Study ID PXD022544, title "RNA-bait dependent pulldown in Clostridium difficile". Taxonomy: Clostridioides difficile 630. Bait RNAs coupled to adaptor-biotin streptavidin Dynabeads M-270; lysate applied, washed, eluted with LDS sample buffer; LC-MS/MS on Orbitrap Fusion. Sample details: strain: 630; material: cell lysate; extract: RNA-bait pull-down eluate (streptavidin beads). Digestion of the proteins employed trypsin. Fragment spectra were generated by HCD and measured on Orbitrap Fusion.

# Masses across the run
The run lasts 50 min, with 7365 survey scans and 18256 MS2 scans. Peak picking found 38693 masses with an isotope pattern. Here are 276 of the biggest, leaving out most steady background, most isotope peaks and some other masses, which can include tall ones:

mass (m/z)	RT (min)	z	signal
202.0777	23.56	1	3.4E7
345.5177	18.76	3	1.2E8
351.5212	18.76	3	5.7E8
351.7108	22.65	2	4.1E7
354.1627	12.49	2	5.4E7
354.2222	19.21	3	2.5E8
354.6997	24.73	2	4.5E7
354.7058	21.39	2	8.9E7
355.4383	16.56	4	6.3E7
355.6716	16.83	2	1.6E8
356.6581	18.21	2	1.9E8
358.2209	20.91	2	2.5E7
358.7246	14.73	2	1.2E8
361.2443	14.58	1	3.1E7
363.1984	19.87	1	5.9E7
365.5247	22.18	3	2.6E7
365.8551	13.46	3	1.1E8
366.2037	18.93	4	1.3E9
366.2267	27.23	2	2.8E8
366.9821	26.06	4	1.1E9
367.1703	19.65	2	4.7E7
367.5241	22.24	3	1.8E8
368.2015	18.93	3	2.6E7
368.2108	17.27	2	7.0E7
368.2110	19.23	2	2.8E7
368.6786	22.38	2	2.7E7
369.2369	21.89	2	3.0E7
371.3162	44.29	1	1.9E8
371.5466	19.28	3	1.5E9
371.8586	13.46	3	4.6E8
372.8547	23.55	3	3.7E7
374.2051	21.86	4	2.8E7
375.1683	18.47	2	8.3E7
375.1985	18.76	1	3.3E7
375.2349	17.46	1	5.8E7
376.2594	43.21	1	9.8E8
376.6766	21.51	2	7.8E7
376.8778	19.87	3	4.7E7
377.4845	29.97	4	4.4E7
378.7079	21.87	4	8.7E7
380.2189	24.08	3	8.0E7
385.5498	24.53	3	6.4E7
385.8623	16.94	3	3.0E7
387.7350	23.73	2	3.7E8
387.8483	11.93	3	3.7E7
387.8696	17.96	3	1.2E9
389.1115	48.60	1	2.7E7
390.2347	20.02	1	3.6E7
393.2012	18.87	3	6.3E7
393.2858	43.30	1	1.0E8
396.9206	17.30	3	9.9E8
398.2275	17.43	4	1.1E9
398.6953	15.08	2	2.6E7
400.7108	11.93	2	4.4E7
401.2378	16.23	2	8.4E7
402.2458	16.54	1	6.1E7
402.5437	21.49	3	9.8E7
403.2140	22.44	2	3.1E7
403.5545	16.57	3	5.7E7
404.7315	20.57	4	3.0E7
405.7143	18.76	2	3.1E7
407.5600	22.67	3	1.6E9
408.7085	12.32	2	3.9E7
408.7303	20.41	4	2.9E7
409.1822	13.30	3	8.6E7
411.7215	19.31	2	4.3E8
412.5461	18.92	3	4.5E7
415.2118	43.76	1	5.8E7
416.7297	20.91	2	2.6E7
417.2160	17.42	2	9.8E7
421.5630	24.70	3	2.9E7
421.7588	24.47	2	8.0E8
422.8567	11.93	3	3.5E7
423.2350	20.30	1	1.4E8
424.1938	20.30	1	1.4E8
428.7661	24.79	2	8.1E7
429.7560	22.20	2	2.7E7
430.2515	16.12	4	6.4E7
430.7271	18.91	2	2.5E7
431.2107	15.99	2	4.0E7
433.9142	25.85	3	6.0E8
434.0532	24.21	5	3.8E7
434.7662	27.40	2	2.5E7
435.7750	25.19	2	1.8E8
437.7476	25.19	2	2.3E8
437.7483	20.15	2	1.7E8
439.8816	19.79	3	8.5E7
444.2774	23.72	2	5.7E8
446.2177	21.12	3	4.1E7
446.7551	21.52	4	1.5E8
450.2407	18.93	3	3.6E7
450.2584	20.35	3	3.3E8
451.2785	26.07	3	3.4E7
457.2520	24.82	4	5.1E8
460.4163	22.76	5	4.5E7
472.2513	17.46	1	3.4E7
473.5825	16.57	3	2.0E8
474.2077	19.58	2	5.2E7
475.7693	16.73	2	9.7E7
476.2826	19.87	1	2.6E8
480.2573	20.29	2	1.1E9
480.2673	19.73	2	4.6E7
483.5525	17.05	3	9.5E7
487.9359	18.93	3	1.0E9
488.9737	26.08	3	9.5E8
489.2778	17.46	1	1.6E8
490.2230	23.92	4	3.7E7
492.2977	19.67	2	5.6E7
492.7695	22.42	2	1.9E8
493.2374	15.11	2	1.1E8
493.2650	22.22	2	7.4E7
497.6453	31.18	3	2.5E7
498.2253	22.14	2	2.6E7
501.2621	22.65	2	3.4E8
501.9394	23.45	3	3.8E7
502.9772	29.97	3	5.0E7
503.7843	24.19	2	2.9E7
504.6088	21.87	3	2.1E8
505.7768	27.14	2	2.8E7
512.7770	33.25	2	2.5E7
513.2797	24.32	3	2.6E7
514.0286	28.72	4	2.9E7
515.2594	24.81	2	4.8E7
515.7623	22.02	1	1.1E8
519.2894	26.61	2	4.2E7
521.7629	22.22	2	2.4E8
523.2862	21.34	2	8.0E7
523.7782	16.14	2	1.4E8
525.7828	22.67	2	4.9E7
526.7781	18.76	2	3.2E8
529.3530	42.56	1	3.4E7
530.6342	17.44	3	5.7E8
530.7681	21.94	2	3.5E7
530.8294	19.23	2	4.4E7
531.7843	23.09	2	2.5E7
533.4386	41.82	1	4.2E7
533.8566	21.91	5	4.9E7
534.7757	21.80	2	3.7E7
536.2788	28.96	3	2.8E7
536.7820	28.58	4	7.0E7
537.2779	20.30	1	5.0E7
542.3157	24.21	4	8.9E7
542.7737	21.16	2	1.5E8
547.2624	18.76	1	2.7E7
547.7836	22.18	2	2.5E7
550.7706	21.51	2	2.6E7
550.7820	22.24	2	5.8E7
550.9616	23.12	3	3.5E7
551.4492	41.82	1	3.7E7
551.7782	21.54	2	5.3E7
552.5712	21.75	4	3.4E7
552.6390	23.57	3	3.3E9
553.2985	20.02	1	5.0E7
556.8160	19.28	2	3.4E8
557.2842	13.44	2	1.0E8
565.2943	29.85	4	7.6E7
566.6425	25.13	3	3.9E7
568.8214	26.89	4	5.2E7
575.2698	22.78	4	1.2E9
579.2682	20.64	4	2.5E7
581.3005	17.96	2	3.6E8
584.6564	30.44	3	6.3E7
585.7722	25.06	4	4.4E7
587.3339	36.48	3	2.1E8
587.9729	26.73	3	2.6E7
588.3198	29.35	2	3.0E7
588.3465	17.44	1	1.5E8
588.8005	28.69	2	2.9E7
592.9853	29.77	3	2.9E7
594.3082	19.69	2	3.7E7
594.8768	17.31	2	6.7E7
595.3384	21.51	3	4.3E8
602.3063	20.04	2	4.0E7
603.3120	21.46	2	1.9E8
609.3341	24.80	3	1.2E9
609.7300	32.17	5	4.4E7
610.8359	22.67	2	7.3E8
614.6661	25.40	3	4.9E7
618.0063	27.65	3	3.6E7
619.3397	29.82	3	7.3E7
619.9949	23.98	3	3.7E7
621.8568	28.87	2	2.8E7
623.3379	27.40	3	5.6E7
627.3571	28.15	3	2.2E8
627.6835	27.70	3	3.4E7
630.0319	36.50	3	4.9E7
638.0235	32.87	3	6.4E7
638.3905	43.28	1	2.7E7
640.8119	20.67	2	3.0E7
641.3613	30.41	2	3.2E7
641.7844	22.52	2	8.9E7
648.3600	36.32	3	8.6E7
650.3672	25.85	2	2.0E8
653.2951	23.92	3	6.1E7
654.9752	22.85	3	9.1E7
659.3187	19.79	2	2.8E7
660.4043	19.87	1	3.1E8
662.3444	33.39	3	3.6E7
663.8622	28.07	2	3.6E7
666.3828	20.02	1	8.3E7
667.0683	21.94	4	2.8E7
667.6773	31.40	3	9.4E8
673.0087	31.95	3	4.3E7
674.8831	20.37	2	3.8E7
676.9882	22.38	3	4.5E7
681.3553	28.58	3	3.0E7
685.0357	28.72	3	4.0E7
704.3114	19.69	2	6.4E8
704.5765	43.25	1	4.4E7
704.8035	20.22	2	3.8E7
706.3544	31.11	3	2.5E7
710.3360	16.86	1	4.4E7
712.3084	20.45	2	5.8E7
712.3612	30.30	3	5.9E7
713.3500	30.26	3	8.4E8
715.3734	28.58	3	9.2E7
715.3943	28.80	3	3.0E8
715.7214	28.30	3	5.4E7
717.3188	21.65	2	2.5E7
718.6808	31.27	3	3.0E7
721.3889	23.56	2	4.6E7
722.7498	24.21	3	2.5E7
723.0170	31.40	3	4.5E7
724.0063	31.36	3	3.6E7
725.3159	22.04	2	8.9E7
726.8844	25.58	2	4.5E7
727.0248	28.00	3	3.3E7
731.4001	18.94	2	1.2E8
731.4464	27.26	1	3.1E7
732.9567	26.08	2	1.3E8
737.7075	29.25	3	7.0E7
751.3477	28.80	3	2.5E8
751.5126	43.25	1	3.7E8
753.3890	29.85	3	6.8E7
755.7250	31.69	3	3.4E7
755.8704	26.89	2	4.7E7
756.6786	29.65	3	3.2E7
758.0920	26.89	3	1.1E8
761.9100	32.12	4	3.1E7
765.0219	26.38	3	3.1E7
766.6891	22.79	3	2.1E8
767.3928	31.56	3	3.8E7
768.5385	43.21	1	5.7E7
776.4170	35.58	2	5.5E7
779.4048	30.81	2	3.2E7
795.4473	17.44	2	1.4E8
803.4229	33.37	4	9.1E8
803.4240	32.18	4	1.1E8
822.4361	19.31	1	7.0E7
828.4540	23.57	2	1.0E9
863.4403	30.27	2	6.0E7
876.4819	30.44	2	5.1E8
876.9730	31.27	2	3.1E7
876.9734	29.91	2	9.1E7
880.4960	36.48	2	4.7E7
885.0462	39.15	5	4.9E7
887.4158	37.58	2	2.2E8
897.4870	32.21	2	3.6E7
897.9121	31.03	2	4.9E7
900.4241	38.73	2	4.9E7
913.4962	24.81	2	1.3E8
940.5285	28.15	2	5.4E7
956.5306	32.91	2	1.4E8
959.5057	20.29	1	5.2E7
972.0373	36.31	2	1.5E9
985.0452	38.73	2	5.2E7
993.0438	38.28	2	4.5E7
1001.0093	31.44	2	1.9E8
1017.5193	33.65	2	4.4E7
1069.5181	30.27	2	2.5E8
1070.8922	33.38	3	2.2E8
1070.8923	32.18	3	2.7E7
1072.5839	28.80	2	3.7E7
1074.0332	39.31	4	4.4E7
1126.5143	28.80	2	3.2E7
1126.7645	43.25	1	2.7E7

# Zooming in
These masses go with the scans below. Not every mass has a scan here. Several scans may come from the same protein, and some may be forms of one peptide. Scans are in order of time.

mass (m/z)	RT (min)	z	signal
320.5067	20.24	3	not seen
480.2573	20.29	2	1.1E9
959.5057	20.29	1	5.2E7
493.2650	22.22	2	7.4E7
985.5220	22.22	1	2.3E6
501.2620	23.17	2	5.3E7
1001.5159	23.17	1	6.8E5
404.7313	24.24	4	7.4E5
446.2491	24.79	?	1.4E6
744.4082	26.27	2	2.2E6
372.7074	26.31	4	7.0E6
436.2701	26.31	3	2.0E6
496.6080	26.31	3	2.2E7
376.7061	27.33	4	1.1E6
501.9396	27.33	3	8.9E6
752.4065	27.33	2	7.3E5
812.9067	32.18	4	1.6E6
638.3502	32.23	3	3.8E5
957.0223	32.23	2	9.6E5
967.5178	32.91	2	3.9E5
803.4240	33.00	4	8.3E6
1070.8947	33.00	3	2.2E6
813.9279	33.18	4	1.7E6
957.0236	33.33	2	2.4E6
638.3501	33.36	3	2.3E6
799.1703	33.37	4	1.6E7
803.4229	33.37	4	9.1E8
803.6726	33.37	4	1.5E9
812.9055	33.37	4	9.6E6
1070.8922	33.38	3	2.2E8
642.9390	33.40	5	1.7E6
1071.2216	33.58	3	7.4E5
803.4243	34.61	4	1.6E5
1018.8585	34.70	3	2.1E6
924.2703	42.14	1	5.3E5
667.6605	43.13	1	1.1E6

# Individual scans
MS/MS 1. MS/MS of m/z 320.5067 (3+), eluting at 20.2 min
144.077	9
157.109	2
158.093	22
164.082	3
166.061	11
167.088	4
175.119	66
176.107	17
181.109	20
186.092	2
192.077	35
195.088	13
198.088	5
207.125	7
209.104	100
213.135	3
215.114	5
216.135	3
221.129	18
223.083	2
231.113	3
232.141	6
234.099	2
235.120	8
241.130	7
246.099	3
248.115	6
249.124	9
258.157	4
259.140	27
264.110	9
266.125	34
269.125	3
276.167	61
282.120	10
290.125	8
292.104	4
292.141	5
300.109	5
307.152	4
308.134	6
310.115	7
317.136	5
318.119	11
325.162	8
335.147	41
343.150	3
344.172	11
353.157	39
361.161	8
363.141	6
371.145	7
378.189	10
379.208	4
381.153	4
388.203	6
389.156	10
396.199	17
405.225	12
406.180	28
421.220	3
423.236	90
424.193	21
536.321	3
Rank 1: AHGSAIFTR
Assignment confidence: confident
Protein: Polyribonucleotide nucleotidyltransferase (pnp, Q18BI4)
Matched peaks: b2 (209.104), y3 (423.236), y1 (175.119), y2 (276.167), b4-H2O (335.147), b4 (353.157), b3 (266.125), b5-H2O (406.180), y2-NH3 (259.140), y1-NH3 (158.093), b5 (424.193), a2 (181.109), internal FT-CO (221.129), a5 (396.199), internal HG (195.088), y3-H2O (405.225), internal HGS (282.120), internal FT (249.124), internal HGS-H2O (264.110), a4 (325.162), b3-H2O (248.115), y2-H2O (258.157), internal FT-H2O (231.113), y4 (536.321), y1-H2O (157.109)

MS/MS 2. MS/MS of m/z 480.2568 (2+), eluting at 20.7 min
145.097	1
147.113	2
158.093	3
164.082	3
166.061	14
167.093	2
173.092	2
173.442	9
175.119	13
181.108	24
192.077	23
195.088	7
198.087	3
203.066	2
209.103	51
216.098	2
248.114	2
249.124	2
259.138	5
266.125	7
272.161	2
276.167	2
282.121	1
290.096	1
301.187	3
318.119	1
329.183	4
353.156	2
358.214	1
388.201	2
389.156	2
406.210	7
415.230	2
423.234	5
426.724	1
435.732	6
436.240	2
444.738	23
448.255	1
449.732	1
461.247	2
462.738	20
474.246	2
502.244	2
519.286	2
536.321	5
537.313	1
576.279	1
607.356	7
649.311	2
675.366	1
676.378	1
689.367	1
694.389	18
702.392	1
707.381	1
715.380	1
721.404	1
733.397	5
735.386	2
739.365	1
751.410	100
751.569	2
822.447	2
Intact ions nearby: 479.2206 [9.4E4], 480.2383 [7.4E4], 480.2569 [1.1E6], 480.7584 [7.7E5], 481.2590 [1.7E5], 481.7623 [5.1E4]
The same neutral mass as scan 1, at another charge and at about the same time. The peaks in common include scan 1's b2, b3, b4, y1, y2, y3 and y4.
Rank 1: AHGSAIFTR
Assignment confidence: confident
Protein: Polyribonucleotide nucleotidyltransferase (pnp, Q18BI4)
Matched peaks: y7 (751.410), b2 (209.103), a2 (181.108), y8++ (444.738), y6 (694.389), y1 (175.119), internal HG (195.088), y3-NH3 (406.210), y5 (607.356), b3 (266.125), y8-H2O++ (435.732), y7-H2O (733.397), y3 (423.234), y2-NH3 (259.138), y4 (536.321), internal GSAI (329.183), internal GSA-H2O (198.087), y1-NH3 (158.093), internal FT (249.124), internal GSA (216.098), b4 (353.156), internal SAI (272.161), y2 (276.167), b3-H2O (248.114), internal HG-CO (167.093), internal HGS (282.121), y6-H2O (676.378)

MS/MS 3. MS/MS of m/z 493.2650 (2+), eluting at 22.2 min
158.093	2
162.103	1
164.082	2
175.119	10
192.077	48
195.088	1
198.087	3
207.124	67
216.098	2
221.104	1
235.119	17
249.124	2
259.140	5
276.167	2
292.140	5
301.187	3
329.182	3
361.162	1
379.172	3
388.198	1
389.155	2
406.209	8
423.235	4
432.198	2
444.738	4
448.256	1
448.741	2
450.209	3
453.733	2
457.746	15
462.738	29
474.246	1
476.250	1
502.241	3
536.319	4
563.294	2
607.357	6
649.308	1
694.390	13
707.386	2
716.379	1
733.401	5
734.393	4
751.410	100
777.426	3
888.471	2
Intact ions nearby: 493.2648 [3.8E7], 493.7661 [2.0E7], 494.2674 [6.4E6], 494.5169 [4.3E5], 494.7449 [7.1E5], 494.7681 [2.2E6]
Against scan 2, the neutral mass is about 26.02 Da heavier. The peaks in common include scan 2's y1, y2, y3, y4, y5, y6, y7 and y8++. Moved by the same mass: that scan's b2 to 235.119, b3 to 292.140, b4 to 379.172.
Rank 1: [+26.0157]-AHGSAIFTR
Assignment confidence: fairly confident
Protein: Polyribonucleotide nucleotidyltransferase (pnp, Q18BI4)
Matched peaks: y7 (751.410), a2 (207.124), b2 (235.119), y6 (694.390), y1 (175.119), b8++ (406.209), y5 (607.357), y7-H2O (733.401), b3 (292.140), y2-NH3 (259.140), y3 (423.235), y4 (536.319), y8++ (444.738), internal GSAI (329.182), internal GSA-H2O (198.087), b5 (450.209), b4 (379.172), y1-NH3 (158.093), y2 (276.167), y8 (888.471), internal FT (249.124), b6 (563.294), internal GSA (216.098), b5-H2O (432.198), b4-H2O (361.162), internal HG (195.088)

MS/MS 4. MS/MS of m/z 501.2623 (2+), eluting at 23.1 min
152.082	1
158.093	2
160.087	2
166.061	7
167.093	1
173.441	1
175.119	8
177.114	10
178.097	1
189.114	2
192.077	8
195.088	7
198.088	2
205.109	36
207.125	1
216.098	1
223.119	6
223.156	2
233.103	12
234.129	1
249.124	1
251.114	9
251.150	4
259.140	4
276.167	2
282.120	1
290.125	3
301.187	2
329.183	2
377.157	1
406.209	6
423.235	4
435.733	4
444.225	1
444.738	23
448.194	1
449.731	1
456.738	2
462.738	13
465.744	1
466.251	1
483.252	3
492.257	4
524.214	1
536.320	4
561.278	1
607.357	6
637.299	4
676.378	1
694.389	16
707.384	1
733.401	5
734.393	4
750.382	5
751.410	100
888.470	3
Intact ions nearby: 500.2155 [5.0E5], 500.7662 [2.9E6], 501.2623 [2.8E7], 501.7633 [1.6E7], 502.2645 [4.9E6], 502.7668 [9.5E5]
Compared with scan 2, the neutral mass is about 42.01 Da heavier. Shared peaks include scan 2's y1, y2, y3, y4, y5, y6, y7 and y8++. Shifted by that mass: scan 2's b2 to 251.114.
Rank 1: [+42.0106]-AHGSAIFTR
Assignment confidence: fairly confident
Protein: Polyribonucleotide nucleotidyltransferase (pnp, Q18BI4)
Matched peaks: y7 (751.410), y8++ (444.738), y6 (694.389), b2-H2O (233.103), b2 (251.114), y1 (175.119), internal HG (195.088), a2 (223.119), y5 (607.357), y3-NH3 (406.209), y7-H2O (733.401), precursor-H2O++ (492.257), y8-H2O++ (435.733), y2-NH3 (259.140), y4 (536.320), y3 (423.235), b3-H2O (290.125), y8 (888.470), internal GSAI (329.183), y1-NH3 (158.093), y2 (276.167), b4++ (198.088), y6-H2O (676.378), internal HG-CO (167.093), b5-H2O (448.194), internal FT (249.124), internal HGS (282.120), b4-H2O (377.157), b6-H2O (561.278), internal GSA (216.098)

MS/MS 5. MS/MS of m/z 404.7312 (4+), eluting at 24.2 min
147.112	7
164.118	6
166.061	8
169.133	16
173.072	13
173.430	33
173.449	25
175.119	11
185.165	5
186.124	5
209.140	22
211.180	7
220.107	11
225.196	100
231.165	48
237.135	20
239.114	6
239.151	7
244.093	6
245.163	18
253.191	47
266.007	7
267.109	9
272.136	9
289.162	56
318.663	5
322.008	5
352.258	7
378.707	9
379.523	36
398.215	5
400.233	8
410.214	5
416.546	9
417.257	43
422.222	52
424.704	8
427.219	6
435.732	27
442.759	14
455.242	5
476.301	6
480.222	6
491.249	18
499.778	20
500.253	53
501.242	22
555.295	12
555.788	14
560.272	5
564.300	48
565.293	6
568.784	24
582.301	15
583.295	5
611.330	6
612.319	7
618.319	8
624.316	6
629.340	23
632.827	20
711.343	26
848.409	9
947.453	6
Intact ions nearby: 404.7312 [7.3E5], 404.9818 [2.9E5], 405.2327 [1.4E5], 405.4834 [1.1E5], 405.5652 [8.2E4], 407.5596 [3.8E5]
Rank 1: [+26.0157]-LIVHENVRPDNRK
Assignment confidence: leaning
Protein: Polyribonucleotide nucleotidyltransferase (pnp, Q18BI4), if the peptide is right
Matched peaks: a2 (225.196), y10+++ (422.222), y9++ (564.300), b2 (253.191), y3 (417.257), y5 (629.340), internal VH-CO (209.140), internal VH (237.135), y8++ (499.778), y10++ (632.827), b4++ (245.163), y9-NH3++ (555.788), y7++ (442.759), y9-H2O++ (555.295), internal HE (267.109), precursor-H2O++++ (400.233), y5-NH3 (612.319), y1 (147.112), b3 (352.258), y10-NH3++ (624.316), internal EN (244.093), internal HE-CO (239.114), internal VHEN (480.222), y5-H2O (611.330), y11+++ (455.242)

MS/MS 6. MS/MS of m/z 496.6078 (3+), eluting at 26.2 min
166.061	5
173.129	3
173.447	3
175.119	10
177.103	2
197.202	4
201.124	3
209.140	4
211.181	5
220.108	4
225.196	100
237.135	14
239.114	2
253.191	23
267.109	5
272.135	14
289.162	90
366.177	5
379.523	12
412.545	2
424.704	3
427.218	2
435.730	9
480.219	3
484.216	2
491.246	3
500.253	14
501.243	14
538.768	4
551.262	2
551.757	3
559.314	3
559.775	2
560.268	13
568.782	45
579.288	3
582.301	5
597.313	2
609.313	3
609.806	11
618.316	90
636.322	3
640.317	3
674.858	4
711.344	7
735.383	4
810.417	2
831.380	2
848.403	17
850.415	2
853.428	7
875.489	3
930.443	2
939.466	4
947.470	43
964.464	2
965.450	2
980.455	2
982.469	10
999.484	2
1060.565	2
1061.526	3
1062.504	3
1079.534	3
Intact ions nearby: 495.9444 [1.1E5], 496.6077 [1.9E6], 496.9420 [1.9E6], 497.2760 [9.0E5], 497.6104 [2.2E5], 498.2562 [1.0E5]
Rank 1: [+26.0157]-LIVHENVRPDNR
Assignment confidence: fairly confident
Protein: Polyribonucleotide nucleotidyltransferase (pnp, Q18BI4)
Matched peaks: a2 (225.196), y2 (289.162), y10++ (618.316), y9++ (568.782), b2 (253.191), y8++ (500.253), y2-NH3 (272.135), y4 (501.243), internal VH (237.135), y9-NH3++ (560.268), y9+++ (379.523), y10-NH3++ (609.806), y1 (175.119), y8-NH3 (982.469), y7++ (435.730), y7-NH3 (853.428), internal VHE (366.177), internal HE (267.109), y11++ (674.858), internal VH-CO (209.140), internal VHEN (480.219), y10-H2O++ (609.313), y5-NH3 (640.317), y8-H2O++ (491.246), y9-H2O++ (559.775), internal HE-CO (239.114), y4-NH3 (484.216), y10+++ (412.545), y7-NH3++ (427.218)

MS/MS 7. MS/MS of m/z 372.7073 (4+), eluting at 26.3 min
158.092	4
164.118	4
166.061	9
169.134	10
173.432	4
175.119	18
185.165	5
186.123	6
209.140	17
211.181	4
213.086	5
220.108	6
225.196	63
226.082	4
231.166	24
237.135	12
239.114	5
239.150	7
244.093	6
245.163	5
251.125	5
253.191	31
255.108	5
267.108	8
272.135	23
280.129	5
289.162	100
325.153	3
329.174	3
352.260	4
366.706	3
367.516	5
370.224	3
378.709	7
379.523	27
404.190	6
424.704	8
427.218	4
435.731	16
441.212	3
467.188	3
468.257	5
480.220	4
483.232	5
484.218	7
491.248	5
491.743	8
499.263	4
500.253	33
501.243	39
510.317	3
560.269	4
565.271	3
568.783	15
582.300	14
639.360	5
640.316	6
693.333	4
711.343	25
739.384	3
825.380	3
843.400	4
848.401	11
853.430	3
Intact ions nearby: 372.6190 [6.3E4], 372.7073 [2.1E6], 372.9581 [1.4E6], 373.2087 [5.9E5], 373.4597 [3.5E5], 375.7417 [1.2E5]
The same neutral mass as scan 6, at another charge and at about the same time. Recurring here: scan 6's b2, y1, y2, y4, y7++, y8++, y9++ and y9+++.
Rank 1: [+26.0157]-LIVHENVRPDNR
Assignment confidence: fairly confident
Protein: Polyribonucleotide nucleotidyltransferase (pnp, Q18BI4)
Matched peaks: y2 (289.162), a2 (225.196), y4 (501.243), y8++ (500.253), b2 (253.191), y9+++ (379.523), y2-NH3 (272.135), y1 (175.119), internal VH-CO (209.140), y7++ (435.731), y9++ (568.783), internal VH (237.135), internal HE (267.108), y8-NH3++ (491.743), y4-NH3 (484.218), y6++ (378.709), internal EN (244.093), y5-NH3 (640.316), y3 (404.190), y8-H2O++ (491.248), internal HE-CO (239.114), y4-H2O (483.232), internal VRPD (468.257), internal PD (213.086), y4++ (251.125), b4++ (245.163), y1-NH3 (158.092), internal VHEN (480.220), internal ENVR (499.263), internal EN-H2O (226.082), y7-NH3++ (427.218), b3 (352.260), y9-NH3++ (560.269), y7-NH3 (853.430), y6-NH3 (739.384), y5++ (329.174), b6++ (366.706)

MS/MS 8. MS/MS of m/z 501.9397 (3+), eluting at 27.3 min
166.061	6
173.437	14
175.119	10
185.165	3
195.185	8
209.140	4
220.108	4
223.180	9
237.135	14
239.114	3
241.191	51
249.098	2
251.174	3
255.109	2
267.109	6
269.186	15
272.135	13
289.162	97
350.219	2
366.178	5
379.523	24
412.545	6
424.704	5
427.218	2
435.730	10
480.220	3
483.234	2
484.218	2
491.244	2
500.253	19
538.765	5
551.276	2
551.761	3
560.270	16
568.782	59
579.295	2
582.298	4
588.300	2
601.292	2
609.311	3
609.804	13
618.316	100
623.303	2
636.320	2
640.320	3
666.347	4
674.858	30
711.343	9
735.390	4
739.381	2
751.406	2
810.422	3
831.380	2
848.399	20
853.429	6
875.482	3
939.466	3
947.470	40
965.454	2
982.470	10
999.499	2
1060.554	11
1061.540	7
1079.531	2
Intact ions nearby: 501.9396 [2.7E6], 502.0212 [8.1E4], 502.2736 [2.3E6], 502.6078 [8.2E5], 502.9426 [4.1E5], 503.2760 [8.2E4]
Relative to scan 6, the neutral mass is about 16.00 Da heavier. Recurring here: scan 6's y2, y7++, y8++, y9++, y9+++, y10++, y10+++ and y11++. Moved by the same mass: scan 6's b2 to 269.186.
Rank 1: [+42.0106]-LIVHENVRPDNR
Assignment confidence: fairly confident
Protein: Polyribonucleotide nucleotidyltransferase (pnp, Q18BI4)
Matched peaks: y10++ (618.316), y2 (289.162), y9++ (568.782), a2 (241.191), y11++ (674.858), y9+++ (379.523), y8++ (500.253), y9-NH3++ (560.270), b2 (269.186), internal VH (237.135), y2-NH3 (272.135), y10-NH3++ (609.804), y1 (175.119), y8-NH3 (982.470), y7++ (435.730), y7-NH3 (853.429), y10+++ (412.545), internal HE (267.109), internal VHE (366.178), y11-NH3++ (666.347), internal VH-CO (209.140), b2-H2O (251.174), y10-H2O++ (609.311), y5-NH3 (640.320), internal VHEN (480.220), internal HE-CO (239.114), y8-H2O++ (491.244), y8 (999.499), y4-NH3 (484.218), internal HE-H2O (249.098), internal IVH (350.219), y4-H2O (483.234), y7-NH3++ (427.218), y6-NH3 (739.381)

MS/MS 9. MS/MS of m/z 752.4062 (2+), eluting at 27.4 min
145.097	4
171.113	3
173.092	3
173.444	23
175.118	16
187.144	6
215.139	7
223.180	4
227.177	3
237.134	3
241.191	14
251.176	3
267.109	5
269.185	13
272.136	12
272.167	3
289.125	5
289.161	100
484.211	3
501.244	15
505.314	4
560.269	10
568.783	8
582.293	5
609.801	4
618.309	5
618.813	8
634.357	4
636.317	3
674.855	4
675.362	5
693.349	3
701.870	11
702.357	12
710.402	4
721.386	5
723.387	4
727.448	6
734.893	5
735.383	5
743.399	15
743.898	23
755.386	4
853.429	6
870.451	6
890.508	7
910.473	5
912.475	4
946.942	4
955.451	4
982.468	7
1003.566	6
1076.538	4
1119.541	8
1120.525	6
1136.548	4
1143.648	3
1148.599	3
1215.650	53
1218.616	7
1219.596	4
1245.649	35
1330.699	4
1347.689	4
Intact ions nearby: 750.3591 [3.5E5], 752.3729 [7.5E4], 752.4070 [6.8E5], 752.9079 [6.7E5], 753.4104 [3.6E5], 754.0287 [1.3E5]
Same neutral mass as scan 8, at another charge and at about the same time. Recurring here: that scan's b2, y1, y2, y9++, y10++ and y11++.
Rank 1: [+42.0106]-LIVHENVRPDNR
Assignment confidence: fairly confident
Protein: Polyribonucleotide nucleotidyltransferase (pnp, Q18BI4)
Matched peaks: y2 (289.161), b10 (1215.650), precursor-NH3++ (743.898), y1 (175.118), precursor-H2O++ (743.399), y4 (501.244), a2 (241.191), b2 (269.185), y2-NH3 (272.136), y9-NH3++ (560.269), y9++ (568.783), y9-NH3 (1119.541), y10-NH3 (1218.616), y8-NH3 (982.468), y7-NH3 (853.429), b8 (1003.566), y7 (870.451), y11++ 13C (675.362), internal HE (267.109), y10++ (618.309), y11++ (674.855), b4 (505.314), b5 (634.357), y10-NH3++ (609.801), y9 (1136.548), y11-H2O (1330.699), y4-NH3 (484.211), internal VH (237.134), b2-H2O (251.176)

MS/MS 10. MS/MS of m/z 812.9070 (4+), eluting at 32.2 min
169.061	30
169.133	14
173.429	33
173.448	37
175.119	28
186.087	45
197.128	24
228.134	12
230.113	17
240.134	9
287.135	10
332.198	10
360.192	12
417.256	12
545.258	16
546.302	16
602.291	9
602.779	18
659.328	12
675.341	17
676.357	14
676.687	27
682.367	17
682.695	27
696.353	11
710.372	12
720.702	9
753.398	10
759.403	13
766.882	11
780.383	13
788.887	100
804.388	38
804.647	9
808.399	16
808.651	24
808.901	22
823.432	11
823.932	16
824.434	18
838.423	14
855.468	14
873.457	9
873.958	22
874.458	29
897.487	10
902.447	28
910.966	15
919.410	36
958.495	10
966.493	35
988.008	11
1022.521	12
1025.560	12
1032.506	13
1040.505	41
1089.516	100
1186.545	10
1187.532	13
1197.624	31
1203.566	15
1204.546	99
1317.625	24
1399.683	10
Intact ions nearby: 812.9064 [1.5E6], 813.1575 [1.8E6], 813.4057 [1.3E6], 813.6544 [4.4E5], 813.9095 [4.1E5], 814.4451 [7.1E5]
Rank 1: GQTQVLNVATLGALGDVQKLDGLDEEENKR with a calcium ion in place of two protons (+37.947 Da); the site is not settled
Assignment confidence: tentative
Protein: Polyribonucleotide nucleotidyltransferase (pnp, Q18BI4), if the peptide is right
Matched peaks: y9 (1089.516), y10 (1204.546), b2 (186.087), y6 (804.388), y7 (919.410), b19++ (966.493), b2-NH3 (169.061), y1 (175.119), y11 (1317.625), precursor-NH3++++ (808.651), precursor-NH3++++ 13C (808.901), y10++ (602.779), y5 (675.341), internal QT (230.113), precursor-H2O++++ (808.399), y9++ (545.258), y4 (546.302), y8 (1032.506), y3 (417.256), internal QV (228.134), b8-NH3 (823.432), b3 (287.135), y10-H2O (1186.545)

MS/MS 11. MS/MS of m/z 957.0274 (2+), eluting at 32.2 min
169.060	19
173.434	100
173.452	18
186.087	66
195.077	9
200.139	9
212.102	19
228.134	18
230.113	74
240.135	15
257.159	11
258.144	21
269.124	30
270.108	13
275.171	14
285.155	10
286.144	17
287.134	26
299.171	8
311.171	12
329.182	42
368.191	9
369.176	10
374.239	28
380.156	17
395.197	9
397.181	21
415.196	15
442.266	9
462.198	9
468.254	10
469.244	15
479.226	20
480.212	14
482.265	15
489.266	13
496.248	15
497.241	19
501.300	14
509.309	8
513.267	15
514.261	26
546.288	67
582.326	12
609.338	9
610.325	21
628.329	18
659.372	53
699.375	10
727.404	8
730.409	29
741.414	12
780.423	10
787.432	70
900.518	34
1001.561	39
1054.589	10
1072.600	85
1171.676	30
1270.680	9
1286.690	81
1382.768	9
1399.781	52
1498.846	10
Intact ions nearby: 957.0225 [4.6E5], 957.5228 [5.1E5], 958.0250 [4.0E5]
Rank 1: GQTQVLN[+0.9840]VATLGALGDVQK
Assignment confidence: fairly confident
Protein: Polyribonucleotide nucleotidyltransferase (pnp, Q18BI4)
Matched peaks: y11 (1072.600), y13 (1286.690), internal QT (230.113), y8 (787.432), y5 (546.288), b2 (186.087), y6 (659.372), y14 (1399.781), internal TQV (329.182), y10 (1001.561), y9 (900.518), b3-H2O (269.124), y12 (1171.676), y7 (730.409), y3 (374.239), b5 (514.261), b3 (287.134), b4-H2O (397.181), b6-NH3 (610.325), y2-NH3 (258.144), b2-NH3 (169.060), internal QT-H2O (212.102), internal QV (228.134), b4 (415.196), b5-H2O (496.248), y2 (275.171), y4 (489.266), b3-NH3 (270.108), y15-NH3++ (741.414), internal TQV-H2O (311.171), y2-H2O (257.159), y15 (1498.846), y11-H2O (1054.589), b6-H2O (609.338), internal QV-CO (200.139), internal TQVL (442.266), internal GALG (299.171)

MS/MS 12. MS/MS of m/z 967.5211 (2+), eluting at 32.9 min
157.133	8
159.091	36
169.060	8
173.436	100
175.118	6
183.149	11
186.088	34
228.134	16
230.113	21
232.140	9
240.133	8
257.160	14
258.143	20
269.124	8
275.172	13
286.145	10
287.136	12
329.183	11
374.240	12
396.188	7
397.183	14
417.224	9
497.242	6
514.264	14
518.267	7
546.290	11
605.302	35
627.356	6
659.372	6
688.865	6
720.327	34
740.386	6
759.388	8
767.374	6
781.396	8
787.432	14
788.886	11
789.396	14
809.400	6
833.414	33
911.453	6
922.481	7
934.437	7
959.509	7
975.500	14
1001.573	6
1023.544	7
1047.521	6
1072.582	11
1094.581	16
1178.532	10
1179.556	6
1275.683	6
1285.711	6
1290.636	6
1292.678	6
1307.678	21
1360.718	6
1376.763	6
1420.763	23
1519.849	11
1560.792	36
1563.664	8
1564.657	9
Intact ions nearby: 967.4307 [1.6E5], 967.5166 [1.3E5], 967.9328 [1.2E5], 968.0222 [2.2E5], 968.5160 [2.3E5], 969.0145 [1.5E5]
Rank 1: no reliable match

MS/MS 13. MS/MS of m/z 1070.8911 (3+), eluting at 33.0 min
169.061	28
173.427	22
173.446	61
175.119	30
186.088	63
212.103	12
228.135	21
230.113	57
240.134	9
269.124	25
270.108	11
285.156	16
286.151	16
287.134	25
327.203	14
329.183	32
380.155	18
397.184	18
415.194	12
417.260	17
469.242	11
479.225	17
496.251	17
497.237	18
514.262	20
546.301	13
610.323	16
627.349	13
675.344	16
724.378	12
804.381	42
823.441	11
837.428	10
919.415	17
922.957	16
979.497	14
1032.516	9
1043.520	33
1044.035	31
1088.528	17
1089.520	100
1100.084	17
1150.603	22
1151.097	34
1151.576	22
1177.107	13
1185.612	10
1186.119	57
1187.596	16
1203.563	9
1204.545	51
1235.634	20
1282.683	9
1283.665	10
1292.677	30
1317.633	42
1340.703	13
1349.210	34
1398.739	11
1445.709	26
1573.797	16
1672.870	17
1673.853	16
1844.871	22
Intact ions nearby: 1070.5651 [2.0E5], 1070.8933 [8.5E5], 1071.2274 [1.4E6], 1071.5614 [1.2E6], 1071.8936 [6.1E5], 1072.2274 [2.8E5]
Compared with scan 11, the neutral mass is about 1297.61 Da heavier. The peaks in common include that scan's b2, b3, b4 and b5.
Rank 1: GQTQVLNVATLGALGDVQKLDGLDEEENKR
Assignment confidence: confident
Protein: Polyribonucleotide nucleotidyltransferase (pnp, Q18BI4)
Matched peaks: y9 (1089.520), b2 (186.088), internal QT (230.113), y22++ (1186.119), y10 (1204.545), y11 (1317.633), y6 (804.381), y25++ (1349.210), y21++ 13C (1151.097), y19++ (1043.520), internal TQV (329.183), y1 (175.119), y24++ (1292.677), b2-NH3 (169.061), y12 (1445.709), b3-H2O (269.124), b3 (287.134), y21++ (1150.603), y16 (1844.871), internal QV (228.135), y23++ (1235.634), b5 (514.262), b4-H2O (397.184), b5-NH3 (497.237), y7 (919.415), y3 (417.260), b5-H2O (496.251), y14 (1672.870), y20++ (1100.084), b6-NH3 (610.323), internal NVA (285.156), y13 (1573.797), y16++ (922.957), y5 (675.344), y17++ (979.497), internal VLN (327.203), b6 (627.349), y25-NH3++ (1340.703), y4 (546.301), y22-H2O++ (1177.107), b4 (415.194), internal QT-H2O (212.103), b8-NH3 (823.441), y26++ (1398.739), b3-NH3 (270.108), y24-H2O++ (1283.665), y8 (1032.516)

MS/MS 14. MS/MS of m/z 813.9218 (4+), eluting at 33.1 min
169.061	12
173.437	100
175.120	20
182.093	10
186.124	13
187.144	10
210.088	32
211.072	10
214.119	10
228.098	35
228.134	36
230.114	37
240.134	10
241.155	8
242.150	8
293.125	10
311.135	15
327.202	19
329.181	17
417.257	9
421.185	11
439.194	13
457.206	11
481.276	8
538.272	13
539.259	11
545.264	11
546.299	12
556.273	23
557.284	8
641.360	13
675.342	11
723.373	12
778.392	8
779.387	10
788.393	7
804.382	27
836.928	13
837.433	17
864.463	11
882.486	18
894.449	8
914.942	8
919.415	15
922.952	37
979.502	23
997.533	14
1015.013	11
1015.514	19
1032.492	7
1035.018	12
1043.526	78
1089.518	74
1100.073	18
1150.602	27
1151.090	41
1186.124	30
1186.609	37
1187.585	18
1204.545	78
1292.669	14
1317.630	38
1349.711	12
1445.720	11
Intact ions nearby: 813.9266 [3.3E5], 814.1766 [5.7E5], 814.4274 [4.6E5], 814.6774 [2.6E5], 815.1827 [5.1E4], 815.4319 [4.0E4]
Rank 1: [+42.0106]-GQTQVLNVATLGALGDVQKLDGLDEEENKR
Assignment confidence: doubtful
Protein: Polyribonucleotide nucleotidyltransferase (pnp, Q18BI4), if the peptide is right
Matched peaks: y19++ (1043.526), y10 (1204.545), y9 (1089.518), y11 (1317.630), y16++ (922.952), internal QT (230.114), internal QV (228.134), b2 (228.098), b2-H2O (210.088), y22++ (1186.124), y21++ (1150.602), y6 (804.382), y17++ (979.502), b5 (556.273), y1 (175.120), internal VLN (327.202), y18++ 13C (1015.514), y20++ (1100.073), internal TQV (329.181), y14++ 13C (837.433), b3-H2O (311.135), y7 (919.415), y24++ (1292.669), b5-H2O (538.272), b4-H2O (439.194), y14++ (836.928), internal NV-CO (186.124), y12++ (723.373), y4 (546.299), y19-NH3++ (1035.018), b4 (457.206), b8-H2O (864.463), y5 (675.342), y18++ (1015.013), y12 (1445.720), y9++ (545.264), b2-NH3 (211.072), internal NV (214.119), y3 (417.257), y13-H2O++ (778.392), y15++ (894.449), internal LGA (242.150), y8 (1032.492)

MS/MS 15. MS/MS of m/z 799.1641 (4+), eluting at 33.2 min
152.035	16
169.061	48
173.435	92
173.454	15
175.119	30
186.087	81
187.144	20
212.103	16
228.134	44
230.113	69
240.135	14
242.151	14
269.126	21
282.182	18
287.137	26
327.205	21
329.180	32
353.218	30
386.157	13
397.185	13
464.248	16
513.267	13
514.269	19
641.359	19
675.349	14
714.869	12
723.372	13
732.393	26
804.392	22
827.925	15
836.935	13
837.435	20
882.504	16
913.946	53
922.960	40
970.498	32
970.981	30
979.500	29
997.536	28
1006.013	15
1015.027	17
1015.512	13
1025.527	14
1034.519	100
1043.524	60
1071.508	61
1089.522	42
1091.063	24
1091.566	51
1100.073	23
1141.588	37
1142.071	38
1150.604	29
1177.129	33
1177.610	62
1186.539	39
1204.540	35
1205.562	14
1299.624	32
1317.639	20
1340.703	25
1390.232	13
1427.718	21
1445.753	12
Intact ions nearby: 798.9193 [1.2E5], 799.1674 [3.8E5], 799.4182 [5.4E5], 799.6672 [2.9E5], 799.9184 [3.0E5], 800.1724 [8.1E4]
Compared with scan 13, the neutral mass is about 17.02 Da lighter. Shared peaks include scan 13's y9, y10, y11, y16++, y17++, y19++, y20++ and y21++. Moved by the same mass, divided by the ion's charge: that scan's y25++ to 1340.703, y26++ to 1390.232.
Rank 1: GQTQVLN[-17.0265]VATLGALGDVQKLDGLDEEENKR
Assignment confidence: tentative
Protein: Polyribonucleotide nucleotidyltransferase (pnp, Q18BI4), if the peptide is right
Matched peaks: y19-H2O++ (1034.519), b2 (186.087), internal QT (230.113), y22-NH3++ (1177.610), y9-H2O (1071.508), y19++ (1043.524), y16-H2O++ (913.946), b11-NH3 (1091.566), b2-NH3 (169.061), internal QV (228.134), y9 (1089.522), y16++ (922.960), y10-H2O (1186.539), y21-NH3++ (1142.071), y21-H2O++ (1141.588), y10 (1204.540), y22-H2O++ (1177.129), y17-H2O++ (970.498), y11-H2O (1299.624), y1 (175.119), y17-NH3++ (970.981), y17++ (979.500), y21++ (1150.604), b3 (287.137), y25++ (1340.703), y20-H2O++ (1091.063), y20++ (1100.073), y6 (804.392), b3-H2O (269.126), y12-H2O (1427.718), y11 (1317.639), y14++ 13C (837.435), b5 (514.269), y18++ (1015.027), internal QT-H2O (212.103), y14-H2O++ (827.925), y18-H2O++ (1006.013), y5 (675.349), internal LGA (242.151), y14++ (836.935), b4-H2O (397.185), y26++ (1390.232), y12++ (723.372), y27-NH3++ (1445.753), y12-NH3++ (714.869)

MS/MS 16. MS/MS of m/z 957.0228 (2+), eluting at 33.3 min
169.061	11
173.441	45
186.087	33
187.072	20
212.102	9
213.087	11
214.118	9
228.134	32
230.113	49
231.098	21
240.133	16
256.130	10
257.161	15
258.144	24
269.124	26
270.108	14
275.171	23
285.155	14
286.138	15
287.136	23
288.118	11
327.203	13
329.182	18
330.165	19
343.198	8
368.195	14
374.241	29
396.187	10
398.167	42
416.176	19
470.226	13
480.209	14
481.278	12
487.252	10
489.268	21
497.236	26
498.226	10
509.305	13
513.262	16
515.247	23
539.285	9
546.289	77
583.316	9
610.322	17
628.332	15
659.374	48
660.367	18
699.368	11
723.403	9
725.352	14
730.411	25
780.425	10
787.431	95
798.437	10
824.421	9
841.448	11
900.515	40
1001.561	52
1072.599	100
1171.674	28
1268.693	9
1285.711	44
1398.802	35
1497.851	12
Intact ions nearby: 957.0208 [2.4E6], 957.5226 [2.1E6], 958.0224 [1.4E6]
The same precursor as scan 11. A modification may sit on another residue here, which would move the fragments between the two sites. Shared peaks include that scan's y5, y6, y7, y8, y9, y10, y11 and y12.
Rank 1: GQTQ[+0.9840]VLNVATLGALGDVQK
Assignment confidence: fairly confident
Other candidates: GQ[+0.9840]TQVLNVATLGALGDVQK (doubtful)
Protein: Polyribonucleotide nucleotidyltransferase (pnp, Q18BI4)
Matched peaks (first sequence): y11 (1072.599), y8 (787.431), y5 (546.289), y10 (1001.561), internal QT (230.113), y6 (659.374), y13 (1285.711), b4-H2O (398.167), y9 (900.515), y14 (1398.802), b2 (186.087), internal LN (228.134), y3 (374.241), y12 (1171.674), b3-H2O (269.124), b5-H2O (497.236), y7 (730.411), y2-NH3 (258.144), b5 (515.247), b3 (287.136), y2 (275.171), internal TQ[+0.9840] (231.098), y4 (489.268), internal TQ[+0.9840]V (330.165), b4 (416.176), b6-H2O (610.322), internal LGD (286.138), b6 (628.332), y2-H2O (257.161), b7-NH3 (725.352), b3-NH3 (270.108), internal NVA (285.155), internal VLN (327.203), b2-NH3 (169.061), b8 (841.448), internal TQ[+0.9840]-H2O (213.087), a5 (487.252), b8-NH3 (824.421), internal NV (214.118), y13-NH3 (1268.693), internal QT-H2O (212.102), internal ATLG (343.198)

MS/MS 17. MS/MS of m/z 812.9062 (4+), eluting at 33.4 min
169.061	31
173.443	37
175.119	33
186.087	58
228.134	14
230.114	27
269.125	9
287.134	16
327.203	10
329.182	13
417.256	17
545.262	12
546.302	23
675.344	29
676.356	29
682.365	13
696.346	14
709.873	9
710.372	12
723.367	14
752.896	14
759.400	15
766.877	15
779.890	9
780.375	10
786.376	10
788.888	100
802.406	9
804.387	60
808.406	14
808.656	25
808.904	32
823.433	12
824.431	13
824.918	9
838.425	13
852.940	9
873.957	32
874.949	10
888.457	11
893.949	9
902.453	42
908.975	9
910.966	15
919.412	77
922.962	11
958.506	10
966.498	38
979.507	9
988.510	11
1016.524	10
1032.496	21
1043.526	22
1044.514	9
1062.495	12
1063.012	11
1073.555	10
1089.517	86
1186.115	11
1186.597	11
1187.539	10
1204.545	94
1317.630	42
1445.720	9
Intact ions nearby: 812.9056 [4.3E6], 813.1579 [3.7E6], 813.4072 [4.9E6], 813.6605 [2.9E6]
Rank 1: unknown

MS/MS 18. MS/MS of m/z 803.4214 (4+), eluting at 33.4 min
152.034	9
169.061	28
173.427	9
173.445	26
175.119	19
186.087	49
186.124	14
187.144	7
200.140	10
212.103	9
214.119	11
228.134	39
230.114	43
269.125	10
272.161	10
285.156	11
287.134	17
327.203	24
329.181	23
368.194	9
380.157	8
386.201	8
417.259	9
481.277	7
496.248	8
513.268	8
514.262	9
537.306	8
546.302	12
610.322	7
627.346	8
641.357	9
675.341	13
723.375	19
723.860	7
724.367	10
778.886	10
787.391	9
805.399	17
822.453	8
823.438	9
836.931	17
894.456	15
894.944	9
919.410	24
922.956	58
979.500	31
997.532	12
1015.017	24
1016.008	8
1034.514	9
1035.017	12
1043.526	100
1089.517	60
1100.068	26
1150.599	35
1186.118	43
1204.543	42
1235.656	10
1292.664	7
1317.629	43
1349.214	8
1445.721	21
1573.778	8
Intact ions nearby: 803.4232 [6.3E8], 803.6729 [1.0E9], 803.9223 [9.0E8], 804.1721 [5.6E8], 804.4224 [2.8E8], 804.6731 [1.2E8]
Same neutral mass as scan 13, at another charge and at about the same time. Recurring here: that scan's y17++, y19++, y20++, y21++, y22++, y23++, y24++ and y25++.
Rank 1: GQTQVLNVATLGALGDVQKLDGLDEEENKR
Assignment confidence: confident
Protein: Polyribonucleotide nucleotidyltransferase (pnp, Q18BI4)
Matched peaks: y19++ (1043.526), y9 (1089.517), y16++ (922.956), b2 (186.087), y22++ (1186.118), y11 (1317.629), internal QT (230.114), y10 (1204.543), internal QV (228.134), y21++ (1150.599), y17++ (979.500), b2-NH3 (169.061), y20++ (1100.068), internal VLN (327.203), y18++ (1015.017), y7 (919.410), internal TQV (329.181), y12 (1445.721), y1 (175.119), y12++ (723.375), b3 (287.134), y14++ (836.931), y15++ (894.456), internal NV-CO (186.124), y5 (675.341), y19-NH3++ (1035.017), y4 (546.302), internal NV (214.119), internal NVA (285.156), y13-NH3++ (778.886), b7-NH3 (724.367), b3-H2O (269.125), y23++ (1235.656), internal VAT (272.161), internal QV-CO (200.140), b5 (514.262), b8-NH3 (823.438), y3 (417.259), y19-H2O++ (1034.514), y13++ (787.391), internal QT-H2O (212.103), internal NVAT (386.201), b8-H2O (822.453), y13 (1573.778), b5-H2O (496.248), b6 (627.346), y25++ (1349.214), y24++ (1292.664), b6-NH3 (610.322)

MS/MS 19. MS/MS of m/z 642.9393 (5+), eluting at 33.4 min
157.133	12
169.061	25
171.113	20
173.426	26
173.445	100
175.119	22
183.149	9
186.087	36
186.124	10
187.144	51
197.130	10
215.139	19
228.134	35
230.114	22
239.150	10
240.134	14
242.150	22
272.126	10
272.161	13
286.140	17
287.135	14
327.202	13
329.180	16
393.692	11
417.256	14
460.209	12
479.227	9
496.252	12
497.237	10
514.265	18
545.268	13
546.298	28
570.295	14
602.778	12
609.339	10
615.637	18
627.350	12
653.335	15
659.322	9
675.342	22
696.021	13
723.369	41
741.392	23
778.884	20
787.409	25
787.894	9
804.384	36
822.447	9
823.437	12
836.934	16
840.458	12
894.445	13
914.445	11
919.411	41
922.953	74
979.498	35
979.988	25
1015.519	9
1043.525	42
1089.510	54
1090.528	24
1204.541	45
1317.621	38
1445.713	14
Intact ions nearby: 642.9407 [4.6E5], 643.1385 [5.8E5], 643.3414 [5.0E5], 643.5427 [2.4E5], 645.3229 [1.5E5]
Same neutral mass as scan 18, in a different charge state and at about the same time. The peaks in common include that scan's y12, y12++, y13++, y14++, y15++, y16++, y17++ and y19++.
Rank 1: GQTQVLNVATLGALGDVQKLDGLDEEENKR
Assignment confidence: confident
Protein: Polyribonucleotide nucleotidyltransferase (pnp, Q18BI4)
Matched peaks: y16++ (922.953), y9 (1089.510), internal TL-CO (187.144), y10 (1204.541), y19++ (1043.525), y7 (919.411), y12++ (723.369), y11 (1317.621), b2 (186.087), y6 (804.384), internal QV (228.134), y17++ (979.498), y4 (546.298), y13++ (787.409), b2-NH3 (169.061), b7 (741.392), internal QT (230.114), y5 (675.342), y1 (175.119), internal LGA (242.150), y13-NH3++ (778.884), internal VA (171.113), internal TL (215.139), y16+++ (615.637), b5 (514.265), internal LGD (286.140), internal TQV (329.180), y14++ (836.934), y17+++ (653.335), y3 (417.256), b3 (287.135), y12 (1445.713), y15++ (894.445), internal VAT (272.161), y19+++ (696.021), y9++ (545.268), internal VLN (327.202), b8 (840.458), b8-NH3 (823.437), y10++ (602.778), b5-H2O (496.252), b6 (627.350), y7++ (460.209), y16-NH3++ (914.445), y6-H2O++ (393.692), b6-H2O (609.339), internal TL-H2O (197.130), internal GDV (272.126), b5-NH3 (497.237), b8-H2O (822.447), y11++ (659.322)

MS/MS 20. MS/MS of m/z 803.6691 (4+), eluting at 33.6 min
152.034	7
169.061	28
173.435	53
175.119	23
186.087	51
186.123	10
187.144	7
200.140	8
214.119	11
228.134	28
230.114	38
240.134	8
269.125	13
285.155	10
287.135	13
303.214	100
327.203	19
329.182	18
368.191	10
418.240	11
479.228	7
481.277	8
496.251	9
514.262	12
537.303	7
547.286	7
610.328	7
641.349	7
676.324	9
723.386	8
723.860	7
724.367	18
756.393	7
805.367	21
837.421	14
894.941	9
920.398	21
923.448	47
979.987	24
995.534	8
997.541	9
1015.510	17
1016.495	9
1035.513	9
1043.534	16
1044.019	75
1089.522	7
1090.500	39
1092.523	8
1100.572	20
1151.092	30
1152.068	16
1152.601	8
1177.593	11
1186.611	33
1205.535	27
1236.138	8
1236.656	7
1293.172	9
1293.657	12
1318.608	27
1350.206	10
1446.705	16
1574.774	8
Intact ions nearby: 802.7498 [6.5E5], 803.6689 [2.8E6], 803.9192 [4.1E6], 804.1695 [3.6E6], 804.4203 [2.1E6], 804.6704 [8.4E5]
Relative to scan 19, this peptide measures about 0.99 Da heavier. Shared peaks include that scan's b2, b3, b5 and y1. Moved by the same mass: that scan's y3 to 418.240, y4 to 547.286, y5 to 676.324, y6 to 805.367, y7 to 920.398.
Rank 1: GQTQVLNVATLGALGDVQKLDGLDEEEN[+0.9840]KR
Assignment confidence: confident
Protein: Polyribonucleotide nucleotidyltransferase (pnp, Q18BI4)
Matched peaks: y2 (303.214), y19++ (1044.019), b2 (186.087), y16++ (923.448), y9 (1090.500), internal QT (230.114), y22++ (1186.611), y21++ (1151.092), internal QV (228.134), b2-NH3 (169.061), y11 (1318.608), y10 (1205.535), y17++ (979.987), y1 (175.119), y6 (805.367), y7 (920.398), y20++ (1100.572), internal VLN (327.203), internal TQV (329.182), b7-NH3 (724.367), y18++ (1015.510), y12 (1446.705), y14++ (837.421), b3 (287.135), y6+++ (269.125), b5 (514.262), y22-H2O++ (1177.593), internal NV (214.119), y3 (418.240), internal NVA (285.155), internal NV-CO (186.123), y24++ (1293.172), y19-NH3++ (1035.513), y15++ (894.941), b5-H2O (496.251), y5 (676.324), b7-H2O (723.386), y13 (1574.774), b10-NH3 (995.534), y23++ (1236.138), internal QV-CO (200.140), b6-NH3 (610.328), b13-NH3 (1236.656), y12++ (723.860), y4 (547.286)

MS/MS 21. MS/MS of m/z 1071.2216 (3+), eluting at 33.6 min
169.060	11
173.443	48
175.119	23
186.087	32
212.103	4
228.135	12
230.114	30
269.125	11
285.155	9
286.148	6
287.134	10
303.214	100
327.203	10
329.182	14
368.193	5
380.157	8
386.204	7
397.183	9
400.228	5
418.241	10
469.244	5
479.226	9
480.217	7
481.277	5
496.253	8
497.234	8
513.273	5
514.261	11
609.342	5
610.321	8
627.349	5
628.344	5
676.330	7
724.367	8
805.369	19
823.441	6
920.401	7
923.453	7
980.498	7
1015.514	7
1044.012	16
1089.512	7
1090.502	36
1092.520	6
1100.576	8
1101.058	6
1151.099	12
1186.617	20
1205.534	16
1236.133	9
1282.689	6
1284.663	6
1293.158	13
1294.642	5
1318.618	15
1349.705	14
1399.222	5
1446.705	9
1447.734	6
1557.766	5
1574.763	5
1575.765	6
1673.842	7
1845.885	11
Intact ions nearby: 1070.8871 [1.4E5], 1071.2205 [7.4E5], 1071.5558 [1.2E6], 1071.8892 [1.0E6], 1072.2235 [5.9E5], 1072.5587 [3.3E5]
The same neutral mass as scan 20, in a different charge state and at about the same time. Shared peaks include that scan's y16++, y18++, y19++, y20++, y21++, y22++, y23++ and y24++.
Rank 1: GQTQVLNVATLGALGDVQKLDGLDEEEN[+0.9840]KR
Assignment confidence: confident
Protein: Polyribonucleotide nucleotidyltransferase (pnp, Q18BI4)
Matched peaks: y2 (303.214), y9 (1090.502), b2 (186.087), internal QT (230.114), y1 (175.119), y22++ (1186.617), y6 (805.369), y10 (1205.534), y19++ (1044.012), y11 (1318.618), internal TQV (329.182), y25++ (1349.705), y24++ (1293.158), internal QV (228.135), y21++ (1151.099), b3-H2O (269.125), b5 (514.261), y16 (1845.885), b2-NH3 (169.060), b3 (287.134), y3 (418.241), internal VLN (327.203), internal NVA (285.155), y12 (1446.705), b4-H2O (397.183), y23++ (1236.133), b5-NH3 (497.234), y20++ (1100.576), b6-NH3 (610.321), b5-H2O (496.253), b7-NH3 (724.367), y18++ (1015.514), y5 (676.330), internal NVAT (386.204), y14 (1673.842), y7 (920.401), y16++ (923.453), y13 13C (1575.765), y24-NH3++ (1284.663), b8-NH3 (823.441), y3-H2O (400.228), b6 (627.349), y26++ (1399.222), b6-H2O (609.342), y13 (1574.763), y13-NH3 (1557.766), internal QT-H2O (212.103)

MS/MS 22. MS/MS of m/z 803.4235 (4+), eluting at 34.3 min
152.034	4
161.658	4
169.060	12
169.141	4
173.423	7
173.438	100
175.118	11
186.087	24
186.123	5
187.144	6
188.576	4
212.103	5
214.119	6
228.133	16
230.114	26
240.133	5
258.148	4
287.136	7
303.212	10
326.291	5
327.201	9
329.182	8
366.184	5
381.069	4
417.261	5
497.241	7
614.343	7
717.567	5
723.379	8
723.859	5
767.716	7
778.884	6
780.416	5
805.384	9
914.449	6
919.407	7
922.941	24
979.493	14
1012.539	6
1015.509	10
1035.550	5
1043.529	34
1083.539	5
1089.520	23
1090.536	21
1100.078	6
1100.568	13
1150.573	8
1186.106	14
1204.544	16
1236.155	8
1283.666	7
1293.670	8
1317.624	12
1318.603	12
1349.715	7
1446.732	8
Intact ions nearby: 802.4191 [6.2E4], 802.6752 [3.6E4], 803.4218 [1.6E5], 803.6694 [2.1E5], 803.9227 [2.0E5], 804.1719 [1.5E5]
Same neutral mass as scan 19, in a different charge state. Recurring here: scan 19's y7, y9, y10, y11, y12++, y16++, y17++ and y19++.
Rank 1: GQTQVLNVATLGALGDVQKLDGLDEEENKR
Assignment confidence: confident
Protein: Polyribonucleotide nucleotidyltransferase (pnp, Q18BI4)
Matched peaks: y19++ (1043.529), internal QT (230.114), y16++ (922.941), b2 (186.087), y9 (1089.520), y10 (1204.544), internal QV (228.133), y22++ (1186.106), y17++ (979.493), b2-NH3 (169.060), y11 (1317.624), y1 (175.118), y2 (303.212), internal VLN (327.201), y21++ (1150.573), internal TQV (329.182), y12++ (723.379), y24-H2O++ (1283.666), y7 (919.407), b3 (287.136), b5-NH3 (497.241), internal NV (214.119), y13-NH3++ (778.884), b10 (1012.539), y20++ (1100.078), y16-NH3++ (914.449), y3 (417.261), internal QT-H2O (212.103), internal NV-CO (186.123)

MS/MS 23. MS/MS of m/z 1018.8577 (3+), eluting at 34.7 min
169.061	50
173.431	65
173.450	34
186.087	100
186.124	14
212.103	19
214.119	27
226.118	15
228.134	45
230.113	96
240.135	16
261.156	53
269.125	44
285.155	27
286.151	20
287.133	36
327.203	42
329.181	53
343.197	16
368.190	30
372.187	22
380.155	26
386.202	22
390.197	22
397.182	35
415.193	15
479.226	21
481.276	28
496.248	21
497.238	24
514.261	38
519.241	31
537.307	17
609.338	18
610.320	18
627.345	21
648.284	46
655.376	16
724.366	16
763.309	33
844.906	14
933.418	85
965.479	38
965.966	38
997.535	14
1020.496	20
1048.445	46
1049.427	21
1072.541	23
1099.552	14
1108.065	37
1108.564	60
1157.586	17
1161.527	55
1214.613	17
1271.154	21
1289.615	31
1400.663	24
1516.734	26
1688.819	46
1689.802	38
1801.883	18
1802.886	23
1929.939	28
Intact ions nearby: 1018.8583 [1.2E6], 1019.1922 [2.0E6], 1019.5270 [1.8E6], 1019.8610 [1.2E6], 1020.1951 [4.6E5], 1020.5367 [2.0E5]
Against scan 13, this peptide measures about 156.10 Da lighter. The peaks in common include scan 13's b2, b3, b4, b5 and b6. Moved by the same mass: scan 13's y3 to 261.156 (y2 here), y4 to 390.197 (y3 here), y5 to 519.241 (y4 here), y6 to 648.284 (y5 here), y7 to 763.309 (y6 here).
Rank 1: GQTQVLNVATLGALGDVQKLDGLDEEENK
Assignment confidence: confident
Protein: Polyribonucleotide nucleotidyltransferase (pnp, Q18BI4)
Matched peaks: b2 (186.087), internal QT (230.113), y8 (933.418), y21++ 13C (1108.564), y10 (1161.527), internal TQV (329.181), y2 (261.156), b2-NH3 (169.061), y15 (1688.819), y5 (648.284), y9 (1048.445), internal QV (228.134), b3-H2O (269.125), internal VLN (327.203), b5 (514.261), y18++ (965.479), y21++ (1108.065), b3 (287.133), b4-H2O (397.182), y6 (763.309), y11 (1289.615), y4 (519.241), y18 (1929.939), internal NV (214.119), internal NVA (285.155), y13 (1516.734), b5-NH3 (497.238), y12-NH3 (1400.663), y16 13C (1802.886), y20++ (1072.541), y3 (390.197), internal NVAT (386.202), y3-H2O (372.187), b5-H2O (496.248), b6 (627.345), y24++ (1271.154), internal QT-H2O (212.103), b6-NH3 (610.320), b6-H2O (609.338), y16 (1801.883), y22++ (1157.586), y23++ (1214.613), internal ATLG (343.197), b7-NH3 (724.366), b4 (415.193), y15++ (844.906), internal NV-CO (186.124), y21-NH3++ (1099.552)

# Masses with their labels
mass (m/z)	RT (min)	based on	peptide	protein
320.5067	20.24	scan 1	AHGSAIFTR	pnp
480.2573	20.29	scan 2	AHGSAIFTR	pnp
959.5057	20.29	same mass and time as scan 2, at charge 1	AHGSAIFTR	pnp
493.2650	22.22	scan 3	[+26.0157]-AHGSAIFTR	pnp
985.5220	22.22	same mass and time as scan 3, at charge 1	[+26.0157]-AHGSAIFTR	pnp
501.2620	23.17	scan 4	[+42.0106]-AHGSAIFTR	pnp
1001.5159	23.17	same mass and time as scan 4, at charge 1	[+42.0106]-AHGSAIFTR	pnp
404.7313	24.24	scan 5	[+26.0157]-LIVHENVRPDNRK (uncertain)	pnp, if the peptide is right
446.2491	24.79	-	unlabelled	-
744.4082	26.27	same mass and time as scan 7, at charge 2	[+26.0157]-LIVHENVRPDNR	pnp
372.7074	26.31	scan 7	[+26.0157]-LIVHENVRPDNR	pnp
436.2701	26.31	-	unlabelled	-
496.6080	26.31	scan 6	[+26.0157]-LIVHENVRPDNR	pnp
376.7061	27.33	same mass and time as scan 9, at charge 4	[+42.0106]-LIVHENVRPDNR	pnp
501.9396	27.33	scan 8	[+42.0106]-LIVHENVRPDNR	pnp
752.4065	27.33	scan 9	[+42.0106]-LIVHENVRPDNR	pnp
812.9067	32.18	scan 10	GQTQVLNVATLGALGDVQKLDGLDEEENKR, carrying a calcium ion in place of two protons (+37.947 Da) at an undetermined site (only a guess)	pnp, if the peptide is right
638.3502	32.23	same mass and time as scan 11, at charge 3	GQTQVLN[+0.9840]VATLGALGDVQK	pnp
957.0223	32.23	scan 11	GQTQVLN[+0.9840]VATLGALGDVQK	pnp
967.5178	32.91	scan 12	unlabelled	-
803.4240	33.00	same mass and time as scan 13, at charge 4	GQTQVLNVATLGALGDVQKLDGLDEEENKR	pnp
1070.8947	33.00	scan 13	GQTQVLNVATLGALGDVQKLDGLDEEENKR	pnp
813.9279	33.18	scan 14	[+42.0106]-GQTQVLNVATLGALGDVQKLDGLDEEENKR (only a guess)	pnp, if the peptide is right
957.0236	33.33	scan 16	GQTQ[+0.9840]VLNVATLGALGDVQK (site uncertain)	pnp
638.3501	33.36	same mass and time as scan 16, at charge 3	GQTQ[+0.9840]VLNVATLGALGDVQK (site uncertain)	pnp
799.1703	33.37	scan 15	GQTQVLN[-17.0265]VATLGALGDVQKLDGLDEEENKR (uncertain)	pnp, if the peptide is right
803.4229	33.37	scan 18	GQTQVLNVATLGALGDVQKLDGLDEEENKR	pnp
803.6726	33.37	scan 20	GQTQVLNVATLGALGDVQKLDGLDEEEN[+0.9840]KR	pnp
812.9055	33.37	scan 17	unlabelled	-
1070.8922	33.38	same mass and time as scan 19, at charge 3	GQTQVLNVATLGALGDVQKLDGLDEEENKR	pnp
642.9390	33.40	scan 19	GQTQVLNVATLGALGDVQKLDGLDEEENKR	pnp
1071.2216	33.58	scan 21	GQTQVLNVATLGALGDVQKLDGLDEEEN[+0.9840]KR	pnp
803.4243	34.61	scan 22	GQTQVLNVATLGALGDVQKLDGLDEEENKR	pnp
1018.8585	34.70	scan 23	GQTQVLNVATLGALGDVQKLDGLDEEENK	pnp
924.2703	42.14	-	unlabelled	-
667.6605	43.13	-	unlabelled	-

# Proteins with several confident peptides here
- Scans 1, 2, 3, 4, 6, 7, 8, 9, 11, 13, 16, 18, 19, 20, 21, 22 and 23: 5 peptides of Polyribonucleotide nucleotidyltransferase (pnp, Q18BI4). These scans cover residues 310-321 and 339-377 of its 703 residues. Scans 5, 10, 14 and 15 may belong here too.